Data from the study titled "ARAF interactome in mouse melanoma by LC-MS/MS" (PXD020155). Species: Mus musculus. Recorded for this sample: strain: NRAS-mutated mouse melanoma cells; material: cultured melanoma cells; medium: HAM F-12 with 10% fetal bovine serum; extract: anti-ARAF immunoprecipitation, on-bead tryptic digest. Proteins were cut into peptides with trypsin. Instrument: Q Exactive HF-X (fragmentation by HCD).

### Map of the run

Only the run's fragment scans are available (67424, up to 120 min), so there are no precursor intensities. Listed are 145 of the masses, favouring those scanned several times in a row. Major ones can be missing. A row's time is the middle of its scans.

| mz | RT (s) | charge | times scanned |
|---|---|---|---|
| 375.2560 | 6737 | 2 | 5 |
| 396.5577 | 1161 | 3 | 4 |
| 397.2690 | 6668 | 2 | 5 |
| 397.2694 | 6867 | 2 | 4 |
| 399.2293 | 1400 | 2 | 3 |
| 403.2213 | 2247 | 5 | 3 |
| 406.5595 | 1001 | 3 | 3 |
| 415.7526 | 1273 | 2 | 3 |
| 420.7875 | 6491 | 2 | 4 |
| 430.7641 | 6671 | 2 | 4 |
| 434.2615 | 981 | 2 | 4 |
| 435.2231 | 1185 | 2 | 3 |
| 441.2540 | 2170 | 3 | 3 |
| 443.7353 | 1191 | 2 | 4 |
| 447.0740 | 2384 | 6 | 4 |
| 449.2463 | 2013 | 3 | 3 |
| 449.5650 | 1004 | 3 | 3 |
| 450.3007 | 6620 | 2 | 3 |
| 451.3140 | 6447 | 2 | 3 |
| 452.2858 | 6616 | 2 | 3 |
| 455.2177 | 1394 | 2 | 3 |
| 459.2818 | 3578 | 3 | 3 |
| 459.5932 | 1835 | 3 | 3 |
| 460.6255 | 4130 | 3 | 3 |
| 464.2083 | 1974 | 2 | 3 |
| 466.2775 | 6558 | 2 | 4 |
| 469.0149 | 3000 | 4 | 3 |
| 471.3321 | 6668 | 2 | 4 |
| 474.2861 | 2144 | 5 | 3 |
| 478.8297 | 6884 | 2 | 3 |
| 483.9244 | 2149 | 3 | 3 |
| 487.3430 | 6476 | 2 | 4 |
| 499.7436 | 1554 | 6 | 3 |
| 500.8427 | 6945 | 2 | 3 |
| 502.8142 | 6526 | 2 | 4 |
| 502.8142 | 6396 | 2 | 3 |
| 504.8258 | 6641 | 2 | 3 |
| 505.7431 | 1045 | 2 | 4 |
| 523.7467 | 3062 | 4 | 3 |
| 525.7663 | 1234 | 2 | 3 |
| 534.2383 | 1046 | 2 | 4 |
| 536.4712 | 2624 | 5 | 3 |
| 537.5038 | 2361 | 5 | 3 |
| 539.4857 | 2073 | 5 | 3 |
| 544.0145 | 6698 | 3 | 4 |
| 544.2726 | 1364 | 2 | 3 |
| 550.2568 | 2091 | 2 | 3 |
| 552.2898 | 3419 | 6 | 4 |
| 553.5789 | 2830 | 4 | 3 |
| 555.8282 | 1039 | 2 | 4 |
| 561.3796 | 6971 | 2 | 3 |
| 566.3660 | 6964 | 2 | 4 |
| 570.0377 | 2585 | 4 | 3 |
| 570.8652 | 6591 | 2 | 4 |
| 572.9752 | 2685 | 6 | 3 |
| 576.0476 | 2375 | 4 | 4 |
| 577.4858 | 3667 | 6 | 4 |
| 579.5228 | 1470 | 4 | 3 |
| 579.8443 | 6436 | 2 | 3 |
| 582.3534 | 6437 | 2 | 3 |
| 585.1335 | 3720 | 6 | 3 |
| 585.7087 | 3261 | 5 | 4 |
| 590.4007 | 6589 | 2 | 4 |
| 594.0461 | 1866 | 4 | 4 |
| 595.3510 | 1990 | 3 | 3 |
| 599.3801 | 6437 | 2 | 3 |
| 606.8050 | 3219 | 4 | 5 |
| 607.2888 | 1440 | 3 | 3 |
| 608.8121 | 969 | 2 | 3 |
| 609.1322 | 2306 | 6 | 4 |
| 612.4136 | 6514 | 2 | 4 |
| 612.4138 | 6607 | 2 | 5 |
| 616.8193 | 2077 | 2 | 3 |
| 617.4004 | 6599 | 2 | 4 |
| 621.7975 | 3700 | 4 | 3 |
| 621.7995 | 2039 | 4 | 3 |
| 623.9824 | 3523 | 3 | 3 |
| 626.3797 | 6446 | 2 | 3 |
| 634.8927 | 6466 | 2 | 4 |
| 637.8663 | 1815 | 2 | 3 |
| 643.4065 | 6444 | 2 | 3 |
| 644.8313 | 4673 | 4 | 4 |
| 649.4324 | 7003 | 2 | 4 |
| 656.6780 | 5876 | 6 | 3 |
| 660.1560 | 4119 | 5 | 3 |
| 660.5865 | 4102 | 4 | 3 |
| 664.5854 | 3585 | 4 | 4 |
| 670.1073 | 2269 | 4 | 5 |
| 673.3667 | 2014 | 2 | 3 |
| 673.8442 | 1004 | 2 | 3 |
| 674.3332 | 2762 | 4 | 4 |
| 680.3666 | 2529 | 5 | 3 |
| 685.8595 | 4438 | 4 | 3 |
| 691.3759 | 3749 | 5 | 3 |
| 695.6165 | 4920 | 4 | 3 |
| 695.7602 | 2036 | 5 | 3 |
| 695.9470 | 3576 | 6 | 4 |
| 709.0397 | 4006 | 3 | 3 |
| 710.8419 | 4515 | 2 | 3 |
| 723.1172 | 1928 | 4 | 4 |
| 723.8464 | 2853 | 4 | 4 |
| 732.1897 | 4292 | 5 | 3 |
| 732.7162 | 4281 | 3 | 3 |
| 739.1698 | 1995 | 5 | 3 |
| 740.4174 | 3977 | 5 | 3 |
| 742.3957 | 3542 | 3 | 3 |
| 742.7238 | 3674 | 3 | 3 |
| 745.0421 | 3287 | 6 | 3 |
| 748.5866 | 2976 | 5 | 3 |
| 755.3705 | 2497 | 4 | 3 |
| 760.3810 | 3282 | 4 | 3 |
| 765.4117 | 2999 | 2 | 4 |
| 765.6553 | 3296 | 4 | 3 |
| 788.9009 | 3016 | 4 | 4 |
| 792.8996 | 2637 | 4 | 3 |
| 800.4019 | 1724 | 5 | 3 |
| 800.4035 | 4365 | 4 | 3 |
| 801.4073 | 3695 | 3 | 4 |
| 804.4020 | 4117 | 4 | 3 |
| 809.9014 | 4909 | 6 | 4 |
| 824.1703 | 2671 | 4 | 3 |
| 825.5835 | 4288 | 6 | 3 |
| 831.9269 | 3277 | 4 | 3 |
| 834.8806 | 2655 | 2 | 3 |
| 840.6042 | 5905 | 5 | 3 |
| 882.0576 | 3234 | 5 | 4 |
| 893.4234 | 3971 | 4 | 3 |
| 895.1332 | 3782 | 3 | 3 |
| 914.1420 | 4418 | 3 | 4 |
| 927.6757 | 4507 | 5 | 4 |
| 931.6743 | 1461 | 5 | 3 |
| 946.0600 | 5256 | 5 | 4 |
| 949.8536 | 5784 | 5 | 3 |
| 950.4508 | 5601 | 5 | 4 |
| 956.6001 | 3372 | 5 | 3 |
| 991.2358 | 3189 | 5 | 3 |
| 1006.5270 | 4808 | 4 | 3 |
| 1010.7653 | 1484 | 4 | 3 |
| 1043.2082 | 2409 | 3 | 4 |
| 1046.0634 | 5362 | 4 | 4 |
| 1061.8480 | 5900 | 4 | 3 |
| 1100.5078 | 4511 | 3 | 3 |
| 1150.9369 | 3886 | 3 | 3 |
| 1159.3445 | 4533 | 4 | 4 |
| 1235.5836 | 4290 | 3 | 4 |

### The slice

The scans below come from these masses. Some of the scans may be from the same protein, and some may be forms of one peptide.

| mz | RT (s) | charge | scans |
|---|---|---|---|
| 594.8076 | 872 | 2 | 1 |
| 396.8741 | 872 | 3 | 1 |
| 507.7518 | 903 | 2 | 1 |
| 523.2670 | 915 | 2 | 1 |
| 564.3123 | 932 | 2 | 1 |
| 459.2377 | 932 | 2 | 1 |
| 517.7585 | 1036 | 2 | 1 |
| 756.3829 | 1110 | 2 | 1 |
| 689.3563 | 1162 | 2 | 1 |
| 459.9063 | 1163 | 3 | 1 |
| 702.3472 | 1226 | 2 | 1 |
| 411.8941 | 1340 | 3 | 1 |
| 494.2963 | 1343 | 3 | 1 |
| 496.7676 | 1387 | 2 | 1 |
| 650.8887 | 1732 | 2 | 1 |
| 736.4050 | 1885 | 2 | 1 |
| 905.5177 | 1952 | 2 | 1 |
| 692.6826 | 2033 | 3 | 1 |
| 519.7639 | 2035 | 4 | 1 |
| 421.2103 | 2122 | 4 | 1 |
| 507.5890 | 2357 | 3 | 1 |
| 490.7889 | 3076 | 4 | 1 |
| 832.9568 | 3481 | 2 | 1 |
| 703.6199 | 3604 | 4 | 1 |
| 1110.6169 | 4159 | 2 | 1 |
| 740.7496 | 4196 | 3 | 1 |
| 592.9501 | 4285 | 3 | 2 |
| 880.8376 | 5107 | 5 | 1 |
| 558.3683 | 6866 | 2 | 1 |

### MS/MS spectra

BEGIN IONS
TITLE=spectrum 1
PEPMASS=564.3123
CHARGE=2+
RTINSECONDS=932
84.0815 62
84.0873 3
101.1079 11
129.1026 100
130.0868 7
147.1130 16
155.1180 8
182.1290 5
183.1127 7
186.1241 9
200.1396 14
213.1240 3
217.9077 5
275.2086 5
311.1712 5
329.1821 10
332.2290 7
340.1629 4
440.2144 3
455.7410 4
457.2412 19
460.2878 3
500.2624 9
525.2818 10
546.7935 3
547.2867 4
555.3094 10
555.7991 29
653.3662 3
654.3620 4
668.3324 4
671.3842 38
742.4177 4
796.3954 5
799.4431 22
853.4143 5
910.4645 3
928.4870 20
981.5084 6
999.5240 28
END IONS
Peptide call: KAEGAPNQGKK [firm, 99%]
Protein: Ribosome-binding protein 1 (Rrbp1, Q99PL5)
Identified fragments:
147.1130 y(1)
275.2086 y(2)
332.2290 y(3)
460.2878 y(4)
671.3842 y(6)
742.4177 y(7)
799.4431 y(8)
928.4870 y(9)
999.5240 y(10)
500.2624 y(10)++
200.1396 b(2)
329.1821 b(3)
457.2412 b(5)
668.3324 b(7)
796.3954 b(8)
853.4143 b(9)
981.5084 b(10)
129.1026 y(1)-H2O
130.0868 y(1)-NH3
654.3620 y(6)-NH3
455.7410 y(9)-H2O++
182.1290 b(2)-H2O
183.1127 b(2)-NH3
311.1712 b(3)-H2O
440.2144 b(5)-NH3
101.1079 a(1)
555.3094 precursor-H2O++
555.7991 precursor-NH3++
186.1241 int(GK)
340.1629 int(PNQ)
525.2818 int(PNQGK)
84.0815 Imm-K-NH3

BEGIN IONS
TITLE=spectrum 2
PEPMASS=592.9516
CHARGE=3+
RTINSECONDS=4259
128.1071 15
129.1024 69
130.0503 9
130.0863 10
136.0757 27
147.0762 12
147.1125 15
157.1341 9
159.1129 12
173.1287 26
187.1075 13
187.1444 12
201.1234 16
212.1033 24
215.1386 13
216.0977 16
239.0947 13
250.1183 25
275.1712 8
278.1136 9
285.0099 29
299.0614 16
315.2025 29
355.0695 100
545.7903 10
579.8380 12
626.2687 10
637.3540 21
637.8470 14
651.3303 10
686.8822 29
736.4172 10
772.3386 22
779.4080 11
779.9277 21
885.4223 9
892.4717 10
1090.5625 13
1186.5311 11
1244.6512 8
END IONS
Peptide call: VTNYLDWIHDNMKQ [good, 90%]
Protein: Tissue-type plasminogen activator (Plat, P11214)
Identified fragments:
147.0762 y(1)
275.1712 y(2)
772.3386 y(6)
885.4223 y(7)
1186.5311 y(9)
201.1234 b(2)
130.0503 y(1)-NH3
173.1287 a(2)
136.0757 Imm-Y

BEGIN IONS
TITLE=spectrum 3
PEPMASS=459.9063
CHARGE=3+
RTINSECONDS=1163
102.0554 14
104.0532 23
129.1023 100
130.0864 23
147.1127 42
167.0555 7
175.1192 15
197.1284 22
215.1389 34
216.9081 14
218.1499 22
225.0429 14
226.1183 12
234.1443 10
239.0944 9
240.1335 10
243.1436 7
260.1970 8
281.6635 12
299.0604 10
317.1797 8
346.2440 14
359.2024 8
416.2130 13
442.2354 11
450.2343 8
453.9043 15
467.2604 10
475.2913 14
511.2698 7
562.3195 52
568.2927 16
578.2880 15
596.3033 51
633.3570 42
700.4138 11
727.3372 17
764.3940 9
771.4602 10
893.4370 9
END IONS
Peptide call: ELNKEMASEKAK [firm, 99%]
Protein: Ribosome-binding protein 1 (Rrbp1, Q99PL5)
Identified fragments:
147.1127 y(1)
218.1499 y(2)
346.2440 y(3)
475.2913 y(4)
562.3195 y(5)
281.6635 y(5)++
633.3570 y(6)
317.1797 y(6)++
764.3940 y(7)
893.4370 y(8)
511.2698 y(9)++
568.2927 y(10)++
243.1436 b(4)++
129.1023 y(1)-H2O
130.0864 y(1)-NH3
467.2604 b(4)-H2O
596.3033 b(5)-H2O
727.3372 b(6)-H2O
102.0554 a(1)
215.1389 a(2)
453.9043 precursor-H2O+++
416.2130 int(ASEK)
104.0532 Imm-M

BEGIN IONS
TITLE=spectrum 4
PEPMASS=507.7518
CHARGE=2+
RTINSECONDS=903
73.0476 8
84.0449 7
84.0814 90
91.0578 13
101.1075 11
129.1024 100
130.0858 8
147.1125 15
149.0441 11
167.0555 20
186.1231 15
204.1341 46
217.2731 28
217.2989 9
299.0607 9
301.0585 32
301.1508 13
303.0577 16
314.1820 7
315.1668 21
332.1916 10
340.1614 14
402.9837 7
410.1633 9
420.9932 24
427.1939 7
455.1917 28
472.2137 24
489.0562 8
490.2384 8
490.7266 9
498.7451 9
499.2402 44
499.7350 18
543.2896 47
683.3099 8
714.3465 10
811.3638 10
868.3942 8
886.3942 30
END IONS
Peptide call: KGDGNPNQGK [firm, 99%]
Protein: Ribosome-binding protein 1 (Rrbp1, Q99PL5)
Identified fragments:
147.1125 y(1)
204.1341 y(2)
332.1916 y(3)
543.2896 y(5)
714.3465 y(7)
886.3942 y(9)
186.1231 b(2)
301.1508 b(3)
472.2137 b(5)
683.3099 b(7)
811.3638 b(8)
868.3942 b(9)
129.1024 y(1)-H2O
130.0858 y(1)-NH3
314.1820 y(3)-H2O
315.1668 y(3)-NH3
340.1614 b(4)-H2O
455.1917 b(5)-NH3
101.1075 a(1)
498.7451 precursor-H2O++
499.2402 precursor-NH3++
84.0449 Imm-Q-NH3
84.0814 Imm-K-NH3

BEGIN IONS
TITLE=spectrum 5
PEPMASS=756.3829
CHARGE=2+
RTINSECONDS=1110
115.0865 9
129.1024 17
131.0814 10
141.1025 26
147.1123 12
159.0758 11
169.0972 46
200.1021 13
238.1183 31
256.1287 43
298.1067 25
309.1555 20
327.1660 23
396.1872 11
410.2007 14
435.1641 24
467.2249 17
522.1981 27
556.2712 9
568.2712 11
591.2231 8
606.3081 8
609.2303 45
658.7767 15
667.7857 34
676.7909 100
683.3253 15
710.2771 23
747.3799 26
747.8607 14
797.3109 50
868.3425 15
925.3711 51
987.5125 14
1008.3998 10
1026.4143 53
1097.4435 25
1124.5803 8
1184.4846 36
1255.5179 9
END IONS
Peptide call: AQTSHANLRADAEK [good, 90%]
Protein: Ribosome-binding protein 1 (Rrbp1, Q99PL5)
Identified fragments:
147.1123 y(1)
987.5125 y(9)
1124.5803 y(10)
606.3081 y(11)++
200.1021 b(2)
683.3253 b(13)++
129.1024 y(1)-H2O
747.3799 precursor-H2O++
747.8607 precursor-NH3++

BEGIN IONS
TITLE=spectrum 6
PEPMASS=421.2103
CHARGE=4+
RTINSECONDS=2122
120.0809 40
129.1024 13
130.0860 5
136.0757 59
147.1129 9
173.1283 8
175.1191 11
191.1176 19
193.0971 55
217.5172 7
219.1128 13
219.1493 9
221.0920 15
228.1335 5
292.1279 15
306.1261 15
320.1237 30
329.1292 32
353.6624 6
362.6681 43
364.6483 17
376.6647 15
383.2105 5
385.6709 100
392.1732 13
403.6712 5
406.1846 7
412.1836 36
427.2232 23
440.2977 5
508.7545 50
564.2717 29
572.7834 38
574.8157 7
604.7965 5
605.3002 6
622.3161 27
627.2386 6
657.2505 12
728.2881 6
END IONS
Peptide call: GYAFVQYANERHAR [firm, 99%]
Protein: RNA-binding protein Raly (Raly, Q64012)
Identified fragments:
175.1191 y(1)
383.2105 y(3)
427.2232 y(7)++
508.7545 y(8)++
572.7834 y(9)++
622.3161 y(10)++
221.0920 b(2)
292.1279 b(3)
564.2717 y(9)-NH3++
193.0971 a(2)
191.1176 int(AF-CO)
219.1128 int(AF)
228.1335 int(VQ)
120.0809 Imm-F
136.0757 Imm-Y

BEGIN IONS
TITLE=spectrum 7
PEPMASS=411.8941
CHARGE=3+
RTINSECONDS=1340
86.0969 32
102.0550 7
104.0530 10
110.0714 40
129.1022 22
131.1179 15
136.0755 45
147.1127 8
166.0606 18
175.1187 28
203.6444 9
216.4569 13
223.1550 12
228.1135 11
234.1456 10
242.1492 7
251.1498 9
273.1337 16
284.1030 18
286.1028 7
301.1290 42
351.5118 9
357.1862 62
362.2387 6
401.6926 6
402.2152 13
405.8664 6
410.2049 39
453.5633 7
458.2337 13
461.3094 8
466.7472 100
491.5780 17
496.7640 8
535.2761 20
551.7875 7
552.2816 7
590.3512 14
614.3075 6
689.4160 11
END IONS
Peptide call: LQSSEVEVKSK [firm, 99%]
Protein: Ribosome-binding protein 1 (Rrbp1, Q99PL5)
Identified fragments:
147.1127 y(1)
234.1456 y(2)
362.2387 y(3)
461.3094 y(4)
590.3512 y(5)
689.4160 y(6)
496.7640 y(9)++
242.1492 b(2)
129.1022 y(1)-H2O
551.7875 y(10)-H2O++
552.2816 y(10)-NH3++
535.2761 b(10)-H2O++
86.0969 Imm-L/I
102.0550 Imm-E

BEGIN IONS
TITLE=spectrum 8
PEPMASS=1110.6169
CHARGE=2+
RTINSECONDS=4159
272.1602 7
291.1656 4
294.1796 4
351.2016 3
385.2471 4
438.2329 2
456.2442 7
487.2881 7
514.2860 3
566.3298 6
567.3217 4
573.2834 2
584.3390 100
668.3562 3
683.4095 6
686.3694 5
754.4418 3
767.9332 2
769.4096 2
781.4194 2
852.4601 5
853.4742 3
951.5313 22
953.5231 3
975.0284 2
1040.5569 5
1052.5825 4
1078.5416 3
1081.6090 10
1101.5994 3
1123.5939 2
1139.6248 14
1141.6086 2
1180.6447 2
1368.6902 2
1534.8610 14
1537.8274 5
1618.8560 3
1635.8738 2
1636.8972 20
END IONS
Peptide call: SAILEATPKEVPMVAVPPVGSK [firm, 99%]
Protein: Ribosome-binding protein 1 (Rrbp1, Q99PL5)
Identified fragments:
291.1656 y(3)
487.2881 y(5)
584.3390 y(6)
683.4095 y(7)
754.4418 y(8)
1081.6090 y(11)
1534.8610 y(15)
767.9332 y(15)++
975.0284 y(19)++
272.1602 b(3)
385.2471 b(4)
514.2860 b(5)
686.3694 b(7)
1040.5569 b(10)
1139.6248 b(11)
1537.8274 b(15)
769.4096 b(15)++
1636.8972 b(16)
566.3298 y(6)-H2O
567.3217 b(6)-H2O
668.3562 b(7)-H2O
1101.5994 precursor-H2O++
294.1796 int(VPP)
351.2016 int(PPVG)
438.2329 int(PPVGS)
456.2442 int(TPKE)

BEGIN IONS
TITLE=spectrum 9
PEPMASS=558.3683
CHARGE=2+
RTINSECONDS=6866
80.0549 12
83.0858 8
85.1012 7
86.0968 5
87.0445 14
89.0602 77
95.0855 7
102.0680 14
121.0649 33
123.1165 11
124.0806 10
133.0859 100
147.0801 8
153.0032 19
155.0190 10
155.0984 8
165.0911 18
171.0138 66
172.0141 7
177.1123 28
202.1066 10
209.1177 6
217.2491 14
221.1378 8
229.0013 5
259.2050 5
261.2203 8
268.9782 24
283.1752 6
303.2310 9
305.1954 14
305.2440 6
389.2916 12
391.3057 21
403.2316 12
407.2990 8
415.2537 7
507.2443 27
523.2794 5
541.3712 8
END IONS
Peptide call: unknown

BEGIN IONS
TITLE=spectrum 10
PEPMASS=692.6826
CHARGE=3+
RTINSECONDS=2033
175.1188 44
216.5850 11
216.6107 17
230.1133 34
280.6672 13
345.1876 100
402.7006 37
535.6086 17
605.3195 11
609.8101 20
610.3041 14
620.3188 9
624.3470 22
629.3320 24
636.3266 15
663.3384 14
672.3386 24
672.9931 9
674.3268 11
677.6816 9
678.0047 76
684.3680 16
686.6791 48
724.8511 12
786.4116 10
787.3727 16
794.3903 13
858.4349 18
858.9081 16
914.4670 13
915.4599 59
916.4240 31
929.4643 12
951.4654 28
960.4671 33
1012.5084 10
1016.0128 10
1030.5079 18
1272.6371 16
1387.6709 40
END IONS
Peptide call: TQLERTEATLEDEQTRR [firm, 99%]
Protein: a variant or close relative of Ribosome-binding protein 1 (Rrbp1, Q99PL5)
Identified fragments:
175.1188 y(1)
280.6672 y(4)++
345.1876 y(5)++
402.7006 y(6)++
609.8101 y(10)++
674.3268 y(11)++
724.8511 y(12)++
230.1133 b(2)
858.4349 b(7)
929.4643 b(8)
1030.5079 b(9)
1272.6371 b(11)
1387.6709 b(12)
951.4654 b(16)++
672.3386 y(5)-NH3
787.3727 y(6)-NH3
916.4240 y(7)-NH3
794.3903 y(13)-NH3++
858.9081 y(14)-NH3++
915.4599 y(15)-NH3++
1012.5084 b(9)-H2O
686.6791 precursor-H2O+++

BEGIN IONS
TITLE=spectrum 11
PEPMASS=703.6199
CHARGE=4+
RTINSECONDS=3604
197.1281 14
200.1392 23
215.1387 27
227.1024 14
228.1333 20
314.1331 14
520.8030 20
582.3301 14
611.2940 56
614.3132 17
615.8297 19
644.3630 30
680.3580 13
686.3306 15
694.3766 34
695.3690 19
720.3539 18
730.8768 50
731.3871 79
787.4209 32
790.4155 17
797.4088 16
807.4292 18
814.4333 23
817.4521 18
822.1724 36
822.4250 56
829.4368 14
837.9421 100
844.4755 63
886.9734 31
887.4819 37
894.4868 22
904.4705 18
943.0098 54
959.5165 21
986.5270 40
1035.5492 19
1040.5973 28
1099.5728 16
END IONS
Peptide call: AVLESNPESPITITEPYRTLSGHTAK [good, 90%]
Protein: Gem-associated protein 5 (Gemin5, Q8BX17)
Identified fragments:
814.4333 y(8)
615.8297 y(11)++
680.3580 y(12)++
730.8768 y(13)++
787.4209 y(14)++
837.9421 y(15)++
894.4868 y(16)++
943.0098 y(17)++
986.5270 y(18)++
1099.5728 y(20)++
614.3132 b(6)
200.1392 y(2)-H2O
797.4088 y(8)-NH3
829.4368 y(15)-NH3++
314.1331 int(PES)
Looks chimeric with: TLVNKEEPPKELPPAEPVLSPLEGTK/4 at m/z 703.89, with b(2) 215.1387, y(6) 644.3630, y(7) 731.3871, y(8) 844.4755, y(10) 1040.5973

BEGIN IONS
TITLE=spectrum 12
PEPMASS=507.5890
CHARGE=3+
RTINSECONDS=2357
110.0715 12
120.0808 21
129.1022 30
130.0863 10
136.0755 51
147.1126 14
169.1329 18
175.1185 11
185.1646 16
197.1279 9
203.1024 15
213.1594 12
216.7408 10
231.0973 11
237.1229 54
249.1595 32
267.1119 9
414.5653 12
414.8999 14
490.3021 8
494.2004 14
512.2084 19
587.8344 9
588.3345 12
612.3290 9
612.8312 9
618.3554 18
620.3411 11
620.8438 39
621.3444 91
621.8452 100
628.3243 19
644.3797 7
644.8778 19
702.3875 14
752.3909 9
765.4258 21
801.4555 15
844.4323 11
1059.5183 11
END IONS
Peptide call: HEASSPFFSDRLK [good, 90%]
Protein: Tissue-type plasminogen activator (Plat, P11214)
Identified fragments:
147.1126 y(1)
618.3554 y(5)
765.4258 y(6)
267.1119 b(2)
512.2084 b(5)
129.1022 y(1)-H2O
130.0863 y(1)-NH3
494.2004 b(5)-H2O
110.0715 Imm-H
120.0808 Imm-F

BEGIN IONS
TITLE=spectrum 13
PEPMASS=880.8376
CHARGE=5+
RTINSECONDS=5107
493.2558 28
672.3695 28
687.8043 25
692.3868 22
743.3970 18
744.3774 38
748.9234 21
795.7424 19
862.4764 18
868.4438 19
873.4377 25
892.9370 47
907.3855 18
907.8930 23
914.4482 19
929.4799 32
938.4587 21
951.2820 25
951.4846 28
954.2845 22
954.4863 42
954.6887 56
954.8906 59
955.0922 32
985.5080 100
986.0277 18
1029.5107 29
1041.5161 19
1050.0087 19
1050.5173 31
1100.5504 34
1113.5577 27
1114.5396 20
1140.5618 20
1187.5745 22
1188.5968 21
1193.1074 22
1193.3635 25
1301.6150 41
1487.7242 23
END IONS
Peptide call: none found

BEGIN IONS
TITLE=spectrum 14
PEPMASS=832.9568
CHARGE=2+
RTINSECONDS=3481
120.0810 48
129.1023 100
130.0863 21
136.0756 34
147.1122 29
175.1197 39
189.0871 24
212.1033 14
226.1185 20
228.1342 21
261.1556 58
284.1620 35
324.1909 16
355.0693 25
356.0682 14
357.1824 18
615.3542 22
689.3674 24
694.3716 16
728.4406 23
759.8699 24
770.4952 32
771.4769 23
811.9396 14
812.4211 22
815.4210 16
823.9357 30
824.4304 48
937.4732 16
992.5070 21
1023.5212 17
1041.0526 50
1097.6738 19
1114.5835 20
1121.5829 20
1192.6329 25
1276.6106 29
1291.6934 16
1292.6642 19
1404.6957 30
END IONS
Peptide call: (pyro)-QLVAREQEIAAVQAR [firm, 99%]
Protein: Ribosome-binding protein 1 (Rrbp1, Q99PL5)
Identified fragments:
175.1197 y(1)
615.3542 y(6)
728.4406 y(7)
1114.5835 y(10)
324.1909 b(3)
937.4732 b(8)
1121.5829 b(10)
1192.6329 b(11)
1291.6934 b(12)
357.1824 y(3)-NH3

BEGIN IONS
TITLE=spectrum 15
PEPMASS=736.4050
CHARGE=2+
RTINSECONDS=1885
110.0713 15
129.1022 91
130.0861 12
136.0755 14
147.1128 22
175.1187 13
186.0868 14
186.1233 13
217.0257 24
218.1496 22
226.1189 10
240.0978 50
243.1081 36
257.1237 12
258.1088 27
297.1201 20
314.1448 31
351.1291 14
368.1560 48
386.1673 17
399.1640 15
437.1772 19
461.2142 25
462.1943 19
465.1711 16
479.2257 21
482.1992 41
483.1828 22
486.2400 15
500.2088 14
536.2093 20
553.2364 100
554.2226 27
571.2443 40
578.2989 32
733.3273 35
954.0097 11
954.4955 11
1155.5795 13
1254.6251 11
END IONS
Peptide call: SNHLYREAIAVAK [good, 85%]; or something unlisted [speculative, 15%]
Protein: Gem-associated protein 5 (Gemin5, Q8BX17)
Identified fragments:
147.1128 y(1)
218.1496 y(2)
486.2400 b(8)++
1155.5795 b(10)
578.2989 b(10)++
129.1022 y(1)-H2O
130.0861 y(1)-NH3
110.0713 Imm-H
136.0755 Imm-Y

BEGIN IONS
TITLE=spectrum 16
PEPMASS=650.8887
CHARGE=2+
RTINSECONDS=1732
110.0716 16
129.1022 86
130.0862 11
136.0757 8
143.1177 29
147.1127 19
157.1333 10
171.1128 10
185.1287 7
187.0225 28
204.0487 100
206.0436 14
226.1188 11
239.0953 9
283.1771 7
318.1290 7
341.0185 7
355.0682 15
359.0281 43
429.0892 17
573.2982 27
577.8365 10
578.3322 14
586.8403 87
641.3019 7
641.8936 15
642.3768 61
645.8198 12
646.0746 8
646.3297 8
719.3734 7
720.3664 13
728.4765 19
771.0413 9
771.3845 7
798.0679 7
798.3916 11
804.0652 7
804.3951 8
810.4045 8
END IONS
Peptide call: RLTSDLGRAAIK [tentative, 60%]; or something unlisted [tentative, 40%]
Protein: Ribosome-binding protein 1 (Rrbp1, Q99PL5), if the peptide is right
Identified fragments:
147.1127 y(1)
728.4765 y(7)
573.2982 b(5)
577.8365 b(11)++
129.1022 y(1)-H2O
130.0862 y(1)-NH3
641.8936 precursor-H2O++
642.3768 precursor-NH3++

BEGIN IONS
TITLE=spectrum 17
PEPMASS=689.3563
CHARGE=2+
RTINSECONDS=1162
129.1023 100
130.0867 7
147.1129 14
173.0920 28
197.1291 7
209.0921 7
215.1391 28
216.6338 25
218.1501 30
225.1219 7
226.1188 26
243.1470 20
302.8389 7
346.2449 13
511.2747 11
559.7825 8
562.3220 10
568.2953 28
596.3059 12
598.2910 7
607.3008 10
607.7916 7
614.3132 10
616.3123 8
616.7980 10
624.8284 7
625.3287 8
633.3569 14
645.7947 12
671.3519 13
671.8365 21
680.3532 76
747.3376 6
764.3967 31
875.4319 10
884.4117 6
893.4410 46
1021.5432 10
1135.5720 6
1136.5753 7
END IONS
The same neutral mass as scan 3, at another charge and at about the same time. The peaks in common include scan 3's y(2), y(3), y(5), y(6), y(7), y(8), y(9)++ and y(10)++.
Peptide call: ELNKEMASEKAK [firm, 99%]
Protein: Ribosome-binding protein 1 (Rrbp1, Q99PL5)
Identified fragments:
147.1129 y(1)
218.1501 y(2)
346.2449 y(3)
562.3220 y(5)
633.3569 y(6)
764.3967 y(7)
893.4410 y(8)
1021.5432 y(9)
511.2747 y(9)++
1135.5720 y(10)
568.2953 y(10)++
624.8284 y(11)++
614.3132 b(5)
616.3123 b(11)++
129.1023 y(1)-H2O
130.0867 y(1)-NH3
875.4319 y(8)-H2O
559.7825 y(10)-NH3++
225.1219 b(2)-H2O
596.3059 b(5)-H2O
607.3008 b(11)-H2O++
607.7916 b(11)-NH3++
215.1391 a(2)
680.3532 precursor-H2O++
243.1470 int(NK)
625.3287 y(11)++ isotope
1136.5753 y(10) isotope

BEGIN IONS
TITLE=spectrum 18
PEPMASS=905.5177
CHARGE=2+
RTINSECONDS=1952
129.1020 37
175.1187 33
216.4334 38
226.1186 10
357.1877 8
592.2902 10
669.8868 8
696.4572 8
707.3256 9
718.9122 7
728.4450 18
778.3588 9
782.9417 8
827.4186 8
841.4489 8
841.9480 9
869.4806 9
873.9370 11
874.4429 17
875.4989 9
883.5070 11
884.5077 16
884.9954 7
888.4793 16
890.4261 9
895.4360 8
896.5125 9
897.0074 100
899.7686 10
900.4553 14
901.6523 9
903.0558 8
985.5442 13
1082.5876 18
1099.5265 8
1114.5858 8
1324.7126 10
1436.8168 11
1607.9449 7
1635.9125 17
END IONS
Against scan 14, this peptide measures about 145.12 Da heavier. Shared peaks include scan 14's y(1), y(7) and y(10). Shifted by that mass: that scan's b(8) to 1082.5876 (b(9) here), b(12) to 1436.8168 (b(13) here).
Peptide call: KQLVAREQEIAAVQAR [good, 90%]
Protein: Ribosome-binding protein 1 (Rrbp1, Q99PL5)
Identified fragments:
175.1187 y(1)
728.4450 y(7)
985.5442 y(9)
1114.5858 y(10)
696.4572 b(6)
1082.5876 b(9)
1436.8168 b(13)
718.9122 b(13)++
782.9417 b(14)++
1635.9125 b(15)
357.1877 y(3)-NH3
896.5125 precursor-H2O++
897.0074 precursor-NH3++

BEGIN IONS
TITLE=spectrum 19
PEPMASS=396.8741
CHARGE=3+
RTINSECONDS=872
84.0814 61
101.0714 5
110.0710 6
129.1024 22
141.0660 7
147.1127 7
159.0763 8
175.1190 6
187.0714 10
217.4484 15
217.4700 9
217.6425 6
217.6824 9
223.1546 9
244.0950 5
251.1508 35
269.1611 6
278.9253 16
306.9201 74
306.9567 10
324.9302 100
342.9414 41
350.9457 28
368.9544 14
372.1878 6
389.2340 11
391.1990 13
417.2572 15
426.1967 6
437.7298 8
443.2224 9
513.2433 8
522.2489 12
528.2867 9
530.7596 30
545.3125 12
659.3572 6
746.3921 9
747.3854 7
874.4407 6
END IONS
Peptide call: KGEGASNQNRK [firm, 99%]
Protein: Ribosome-binding protein 1 (Rrbp1, Q99PL5)
Identified fragments:
147.1127 y(1)
417.2572 y(3)
545.3125 y(4)
659.3572 y(5)
746.3921 y(6)
874.4407 y(8)
437.7298 y(8)++
530.7596 y(10)++
372.1878 b(4)
443.2224 b(5)
129.1024 y(1)-H2O
528.2867 y(4)-NH3
522.2489 y(10)-NH3++
426.1967 b(5)-NH3
513.2433 b(10)-NH3++
391.1990 precursor-NH3+++
244.0950 int(GEG)
84.0814 Imm-K-NH3
101.0714 Imm-Q

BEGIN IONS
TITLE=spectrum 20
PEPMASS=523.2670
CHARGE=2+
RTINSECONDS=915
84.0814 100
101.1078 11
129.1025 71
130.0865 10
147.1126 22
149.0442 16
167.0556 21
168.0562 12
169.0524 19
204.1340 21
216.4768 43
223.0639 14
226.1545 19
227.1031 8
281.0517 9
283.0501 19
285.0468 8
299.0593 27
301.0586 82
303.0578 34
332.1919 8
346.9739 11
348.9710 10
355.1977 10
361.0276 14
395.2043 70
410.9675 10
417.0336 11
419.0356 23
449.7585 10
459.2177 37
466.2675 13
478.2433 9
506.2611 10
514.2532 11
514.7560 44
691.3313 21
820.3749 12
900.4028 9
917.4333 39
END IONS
Peptide call: KPEGTSNQGK [firm, 99%]
Protein: Ribosome-binding protein 1 (Rrbp1, Q99PL5)
Identified fragments:
147.1126 y(1)
204.1340 y(2)
332.1919 y(3)
691.3313 y(7)
820.3749 y(8)
917.4333 y(9)
459.2177 y(9)++
226.1545 b(2)
355.1977 b(3)
129.1025 y(1)-H2O
130.0865 y(1)-NH3
900.4028 y(9)-NH3
101.1078 a(1)
514.2532 precursor-H2O++
514.7560 precursor-NH3++
84.0814 Imm-K-NH3

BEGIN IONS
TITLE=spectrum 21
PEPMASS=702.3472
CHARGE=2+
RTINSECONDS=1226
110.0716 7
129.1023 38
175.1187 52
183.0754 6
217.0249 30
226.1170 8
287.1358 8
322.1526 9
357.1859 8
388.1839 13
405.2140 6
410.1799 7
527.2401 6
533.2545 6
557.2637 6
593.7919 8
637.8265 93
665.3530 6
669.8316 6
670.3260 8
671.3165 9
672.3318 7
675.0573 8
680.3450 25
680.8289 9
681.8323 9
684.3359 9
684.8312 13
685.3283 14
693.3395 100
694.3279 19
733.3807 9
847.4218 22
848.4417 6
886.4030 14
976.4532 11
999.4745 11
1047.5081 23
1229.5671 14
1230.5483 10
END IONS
Peptide call: EARAENSQLTER [firm, 99%]
Protein: Ribosome-binding protein 1 (Rrbp1, Q99PL5)
Identified fragments:
175.1187 y(1)
405.2140 y(3)
733.3807 y(6)
847.4218 y(7)
976.4532 y(8)
1047.5081 y(9)
637.8265 y(11)++
357.1859 b(3)
557.2637 b(5)
671.3165 b(6)
886.4030 b(8)
999.4745 b(9)
1229.5671 b(11)
287.1358 y(2)-NH3
388.1839 y(3)-NH3
593.7919 y(10)-NH3++
183.0754 b(2)-H2O
693.3395 precursor-H2O++

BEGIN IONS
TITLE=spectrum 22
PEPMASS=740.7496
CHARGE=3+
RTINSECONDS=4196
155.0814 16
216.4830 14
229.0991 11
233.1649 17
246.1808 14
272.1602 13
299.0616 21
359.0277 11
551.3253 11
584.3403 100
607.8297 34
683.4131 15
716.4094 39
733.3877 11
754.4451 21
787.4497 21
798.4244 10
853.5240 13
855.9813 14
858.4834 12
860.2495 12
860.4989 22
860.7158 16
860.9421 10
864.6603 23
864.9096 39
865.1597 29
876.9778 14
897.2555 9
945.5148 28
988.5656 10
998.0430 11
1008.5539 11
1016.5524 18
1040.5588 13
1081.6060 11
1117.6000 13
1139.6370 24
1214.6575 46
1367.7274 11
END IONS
Same neutral mass as scan 8, at another charge. Shared peaks include scan 8's b(3), b(10), b(11), y(6), y(7), y(8) and y(11).
Peptide call: SAILEATPKEVPMVAVPPVGSK [good, 90%]
Protein: Ribosome-binding protein 1 (Rrbp1, Q99PL5)
Identified fragments:
584.3403 y(6)
683.4131 y(7)
754.4451 y(8)
853.5240 y(9)
1081.6060 y(11)
272.1602 b(3)
1040.5588 b(10)
1139.6370 b(11)
1367.7274 b(13)
858.4834 b(17)-H2O++

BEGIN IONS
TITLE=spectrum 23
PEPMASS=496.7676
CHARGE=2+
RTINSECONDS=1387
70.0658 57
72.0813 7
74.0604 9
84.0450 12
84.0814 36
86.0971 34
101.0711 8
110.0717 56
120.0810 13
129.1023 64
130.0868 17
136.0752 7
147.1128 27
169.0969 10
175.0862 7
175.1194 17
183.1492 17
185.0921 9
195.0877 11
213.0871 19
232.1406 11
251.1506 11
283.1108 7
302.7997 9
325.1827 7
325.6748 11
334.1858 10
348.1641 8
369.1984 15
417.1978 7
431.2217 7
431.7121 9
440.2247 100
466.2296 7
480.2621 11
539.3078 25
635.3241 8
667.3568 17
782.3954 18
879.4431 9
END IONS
Peptide call: LPDQGIHGR [firm, 99%]
Protein: Tissue-type plasminogen activator (Plat, P11214)
Identified fragments:
175.1194 y(1)
232.1406 y(2)
369.1984 y(3)
539.3078 y(5)
667.3568 y(6)
334.1858 y(6)++
782.3954 y(7)
879.4431 y(8)
440.2247 y(8)++
325.6748 y(6)-NH3++
431.2217 y(8)-H2O++
431.7121 y(8)-NH3++
183.1492 a(2)
185.0921 int(PD-CO)
195.0877 int(HG)
213.0871 int(PD)
251.1506 int(IH)
70.0658 Imm-P
84.0450 Imm-Q-NH3
86.0971 Imm-L/I
101.0711 Imm-Q
110.0717 Imm-H

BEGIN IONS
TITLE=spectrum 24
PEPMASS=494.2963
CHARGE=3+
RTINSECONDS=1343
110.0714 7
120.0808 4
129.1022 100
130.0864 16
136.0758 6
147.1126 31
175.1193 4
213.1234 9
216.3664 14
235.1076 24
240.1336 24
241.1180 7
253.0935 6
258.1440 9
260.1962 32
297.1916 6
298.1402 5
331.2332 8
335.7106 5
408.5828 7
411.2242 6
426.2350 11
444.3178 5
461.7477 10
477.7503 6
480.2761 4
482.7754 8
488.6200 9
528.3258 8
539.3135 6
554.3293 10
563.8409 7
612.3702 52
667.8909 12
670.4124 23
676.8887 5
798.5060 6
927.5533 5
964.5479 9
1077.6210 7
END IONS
Peptide call: KEPAKEKPEALLK [firm, 99%]
Protein: Gem-associated protein 5 (Gemin5, Q8BX17)
Identified fragments:
147.1126 y(1)
260.1962 y(2)
444.3178 y(4)
670.4124 y(6)
335.7106 y(6)++
798.5060 y(7)
927.5533 y(8)
528.3258 y(9)++
563.8409 y(10)++
612.3702 y(11)++
408.5828 y(11)+++
676.8887 y(12)++
258.1440 b(2)
426.2350 b(4)
554.3293 b(5)
667.8909 b(12)++
129.1022 y(1)-H2O
130.0864 y(1)-NH3
240.1336 b(2)-H2O
241.1180 b(2)-NH3
488.6200 precursor-NH3+++
297.1916 int(PAK)
298.1402 int(EPA)
411.2242 int(PEAL)

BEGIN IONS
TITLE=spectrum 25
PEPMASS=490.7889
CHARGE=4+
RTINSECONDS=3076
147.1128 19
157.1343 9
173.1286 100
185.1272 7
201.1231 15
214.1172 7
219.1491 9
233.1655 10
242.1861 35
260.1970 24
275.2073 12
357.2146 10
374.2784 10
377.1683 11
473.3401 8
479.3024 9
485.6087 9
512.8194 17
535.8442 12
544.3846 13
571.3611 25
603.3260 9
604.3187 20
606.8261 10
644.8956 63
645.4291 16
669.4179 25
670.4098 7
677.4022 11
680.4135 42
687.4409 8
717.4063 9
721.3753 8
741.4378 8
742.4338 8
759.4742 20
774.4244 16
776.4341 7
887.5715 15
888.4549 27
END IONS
Peptide call: SINSRVFIGNLNTAVVKK [good, 90%]
Protein: RNA-binding protein Raly (Raly, Q64012)
Identified fragments:
147.1128 y(1)
275.2073 y(2)
374.2784 y(3)
473.3401 y(4)
544.3846 y(5)
645.4291 y(6)
759.4742 y(7)
201.1231 b(2)
173.1286 a(2)

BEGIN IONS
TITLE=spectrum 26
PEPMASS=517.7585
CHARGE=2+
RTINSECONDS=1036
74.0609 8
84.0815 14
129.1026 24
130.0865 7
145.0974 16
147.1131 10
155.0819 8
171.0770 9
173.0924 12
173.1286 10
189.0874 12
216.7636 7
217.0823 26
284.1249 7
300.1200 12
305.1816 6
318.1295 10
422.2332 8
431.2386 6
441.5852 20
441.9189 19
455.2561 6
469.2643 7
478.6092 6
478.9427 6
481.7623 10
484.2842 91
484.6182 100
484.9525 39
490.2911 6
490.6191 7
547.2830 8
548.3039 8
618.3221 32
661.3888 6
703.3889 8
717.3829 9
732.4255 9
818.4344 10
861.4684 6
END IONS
Peptide call: TDTVANQGTK [firm, 99%]
Protein: Ribosome-binding protein 1 (Rrbp1, Q99PL5)
Identified fragments:
147.1131 y(1)
305.1816 y(3)
547.2830 y(5)
618.3221 y(6)
717.3829 y(7)
818.4344 y(8)
217.0823 b(2)
318.1295 b(3)
129.1026 y(1)-H2O
130.0865 y(1)-NH3
300.1200 b(3)-H2O
74.0609 a(1)
189.0874 a(2)
84.0815 Imm-K-NH3
Looks chimeric with: ATEAIKESGK/2 at m/z 517.28, with b(2) 173.0924, y(5) 548.3039, y(6) 661.3888, y(7) 732.4255, y(8) 861.4684

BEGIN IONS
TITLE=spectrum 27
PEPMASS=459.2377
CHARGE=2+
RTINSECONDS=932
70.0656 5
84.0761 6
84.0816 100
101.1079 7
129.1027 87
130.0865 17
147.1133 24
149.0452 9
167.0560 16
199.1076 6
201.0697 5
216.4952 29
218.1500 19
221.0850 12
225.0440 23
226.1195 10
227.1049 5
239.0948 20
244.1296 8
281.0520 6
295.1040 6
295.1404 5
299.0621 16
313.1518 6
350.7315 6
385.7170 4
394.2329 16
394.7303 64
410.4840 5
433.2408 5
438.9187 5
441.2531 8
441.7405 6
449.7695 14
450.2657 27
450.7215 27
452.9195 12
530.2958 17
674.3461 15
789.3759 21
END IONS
Peptide call: KDGSPSQAK [firm, 99%]
Protein: Ribosome-binding protein 1 (Rrbp1, Q99PL5)
Identified fragments:
147.1133 y(1)
218.1500 y(2)
433.2408 y(4)
530.2958 y(5)
674.3461 y(7)
789.3759 y(8)
244.1296 b(2)
129.1027 y(1)-H2O
130.0865 y(1)-NH3
226.1195 b(2)-H2O
227.1049 b(2)-NH3
101.1079 a(1)
450.7215 precursor-NH3++
295.1404 int(PSQ-H2O)
313.1518 int(PSQ)
70.0656 Imm-P
84.0816 Imm-K-NH3

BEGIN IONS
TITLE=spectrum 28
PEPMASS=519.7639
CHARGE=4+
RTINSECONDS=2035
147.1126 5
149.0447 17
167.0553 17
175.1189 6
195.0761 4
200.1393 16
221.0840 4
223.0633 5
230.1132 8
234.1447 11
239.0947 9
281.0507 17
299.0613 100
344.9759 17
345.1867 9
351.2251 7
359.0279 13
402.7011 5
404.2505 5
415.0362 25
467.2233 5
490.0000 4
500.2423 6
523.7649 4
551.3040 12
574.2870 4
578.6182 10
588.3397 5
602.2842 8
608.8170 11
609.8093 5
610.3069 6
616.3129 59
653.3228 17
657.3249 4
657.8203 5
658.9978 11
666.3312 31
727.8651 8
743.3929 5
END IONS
The same neutral mass as scan 10, at another charge and at about the same time. Recurring here: scan 10's b(2), y(1), y(5)++, y(6)++ and y(10)++.
Peptide call: TQLERTEATLEDEQTRR [firm, 99%]
Protein: a variant or close relative of Ribosome-binding protein 1 (Rrbp1, Q99PL5)
Identified fragments:
175.1189 y(1)
345.1867 y(5)++
402.7011 y(6)++
467.2233 y(7)++
523.7649 y(8)++
574.2870 y(9)++
609.8093 y(10)++
578.6182 y(14)+++
616.3129 y(15)+++
658.9978 y(16)+++
230.1132 b(2)
610.3069 y(10)++ isotope

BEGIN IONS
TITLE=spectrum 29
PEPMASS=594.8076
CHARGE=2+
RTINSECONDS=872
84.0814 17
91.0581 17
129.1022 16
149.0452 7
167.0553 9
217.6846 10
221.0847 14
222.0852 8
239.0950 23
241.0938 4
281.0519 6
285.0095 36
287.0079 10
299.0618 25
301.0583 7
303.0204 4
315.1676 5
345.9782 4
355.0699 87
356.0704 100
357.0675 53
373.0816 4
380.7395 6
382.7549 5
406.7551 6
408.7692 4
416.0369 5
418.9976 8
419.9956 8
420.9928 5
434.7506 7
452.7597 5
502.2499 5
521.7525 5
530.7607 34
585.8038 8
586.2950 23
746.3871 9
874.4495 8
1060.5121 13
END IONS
Same neutral mass as scan 19, in a different charge state and at about the same time. The peaks in common include that scan's y(6), y(8) and y(10)++.
Peptide call: KGEGASNQNRK [firm, 99%]
Protein: Ribosome-binding protein 1 (Rrbp1, Q99PL5)
Identified fragments:
746.3871 y(6)
874.4495 y(8)
502.2499 y(9)++
1060.5121 y(10)
530.7607 y(10)++
315.1676 b(3)
521.7525 b(10)++
129.1022 y(1)-H2O
585.8038 precursor-H2O++
586.2950 precursor-NH3++
84.0814 Imm-K-NH3

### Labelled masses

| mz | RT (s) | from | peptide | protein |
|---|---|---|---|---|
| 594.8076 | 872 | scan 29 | KGEGASNQNRK | Rrbp1 |
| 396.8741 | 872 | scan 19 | KGEGASNQNRK | Rrbp1 |
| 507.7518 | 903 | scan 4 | KGDGNPNQGK | Rrbp1 |
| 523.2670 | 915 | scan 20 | KPEGTSNQGK | Rrbp1 |
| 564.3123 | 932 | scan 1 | KAEGAPNQGKK | Rrbp1 |
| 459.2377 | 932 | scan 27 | KDGSPSQAK | Rrbp1 |
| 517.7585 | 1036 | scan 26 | TDTVANQGTK | Rrbp1 |
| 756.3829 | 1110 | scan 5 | AQTSHANLRADAEK | Rrbp1 |
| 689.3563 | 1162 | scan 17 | ELNKEMASEKAK | Rrbp1 |
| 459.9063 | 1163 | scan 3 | ELNKEMASEKAK | Rrbp1 |
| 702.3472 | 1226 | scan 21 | EARAENSQLTER | Rrbp1 |
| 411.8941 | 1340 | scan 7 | LQSSEVEVKSK | Rrbp1 |
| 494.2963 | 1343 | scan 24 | KEPAKEKPEALLK | Gemin5 |
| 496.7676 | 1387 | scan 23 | LPDQGIHGR | Plat |
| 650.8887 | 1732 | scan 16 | RLTSDLGRAAIK (uncertain) | Rrbp1, if the peptide is right |
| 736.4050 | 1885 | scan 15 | SNHLYREAIAVAK | Gemin5 |
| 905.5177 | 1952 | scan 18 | KQLVAREQEIAAVQAR | Rrbp1 |
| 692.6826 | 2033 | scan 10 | TQLERTEATLEDEQTRR | a variant or close relative of Rrbp1 |
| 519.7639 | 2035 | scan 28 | TQLERTEATLEDEQTRR | a variant or close relative of Rrbp1 |
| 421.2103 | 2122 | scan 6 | GYAFVQYANERHAR | Raly |
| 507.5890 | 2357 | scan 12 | HEASSPFFSDRLK | Plat |
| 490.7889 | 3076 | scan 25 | SINSRVFIGNLNTAVVKK | Raly |
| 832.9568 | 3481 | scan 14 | (pyro)-QLVAREQEIAAVQAR | Rrbp1 |
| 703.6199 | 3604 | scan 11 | AVLESNPESPITITEPYRTLSGHTAK | Gemin5 |
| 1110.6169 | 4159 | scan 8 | SAILEATPKEVPMVAVPPVGSK | Rrbp1 |
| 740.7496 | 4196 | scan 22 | SAILEATPKEVPMVAVPPVGSK | Rrbp1 |
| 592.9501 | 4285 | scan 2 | VTNYLDWIHDNMKQ | Plat |
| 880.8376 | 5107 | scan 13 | not assigned | - |
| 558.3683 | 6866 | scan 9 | not assigned | - |

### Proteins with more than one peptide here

- Scans 1, 3, 4, 5, 7, 8, 10, 14, 17, 18, 19, 20, 21, 22, 26, 27, 28 and 29: 14 peptides of Ribosome-binding protein 1 (Rrbp1, Q99PL5) or of its close relatives. Scan 16 may belong here too.
- Scans 2, 12 and 23: 3 peptides of Tissue-type plasminogen activator (Plat, P11214). These scans cover residues 18-26, 450-462 and 546-559 of its 559 residues.
- Scans 6 and 25: 2 peptides of RNA-binding protein Raly (Raly, Q64012). These scans cover residues 18-35 and 56-69 of its 312 residues.
- Scans 11, 15 and 24: 3 peptides of Gem-associated protein 5 (Gemin5, Q8BX17). These scans cover residues 616-641, 827-839 and 999-1011 of its 1502 residues.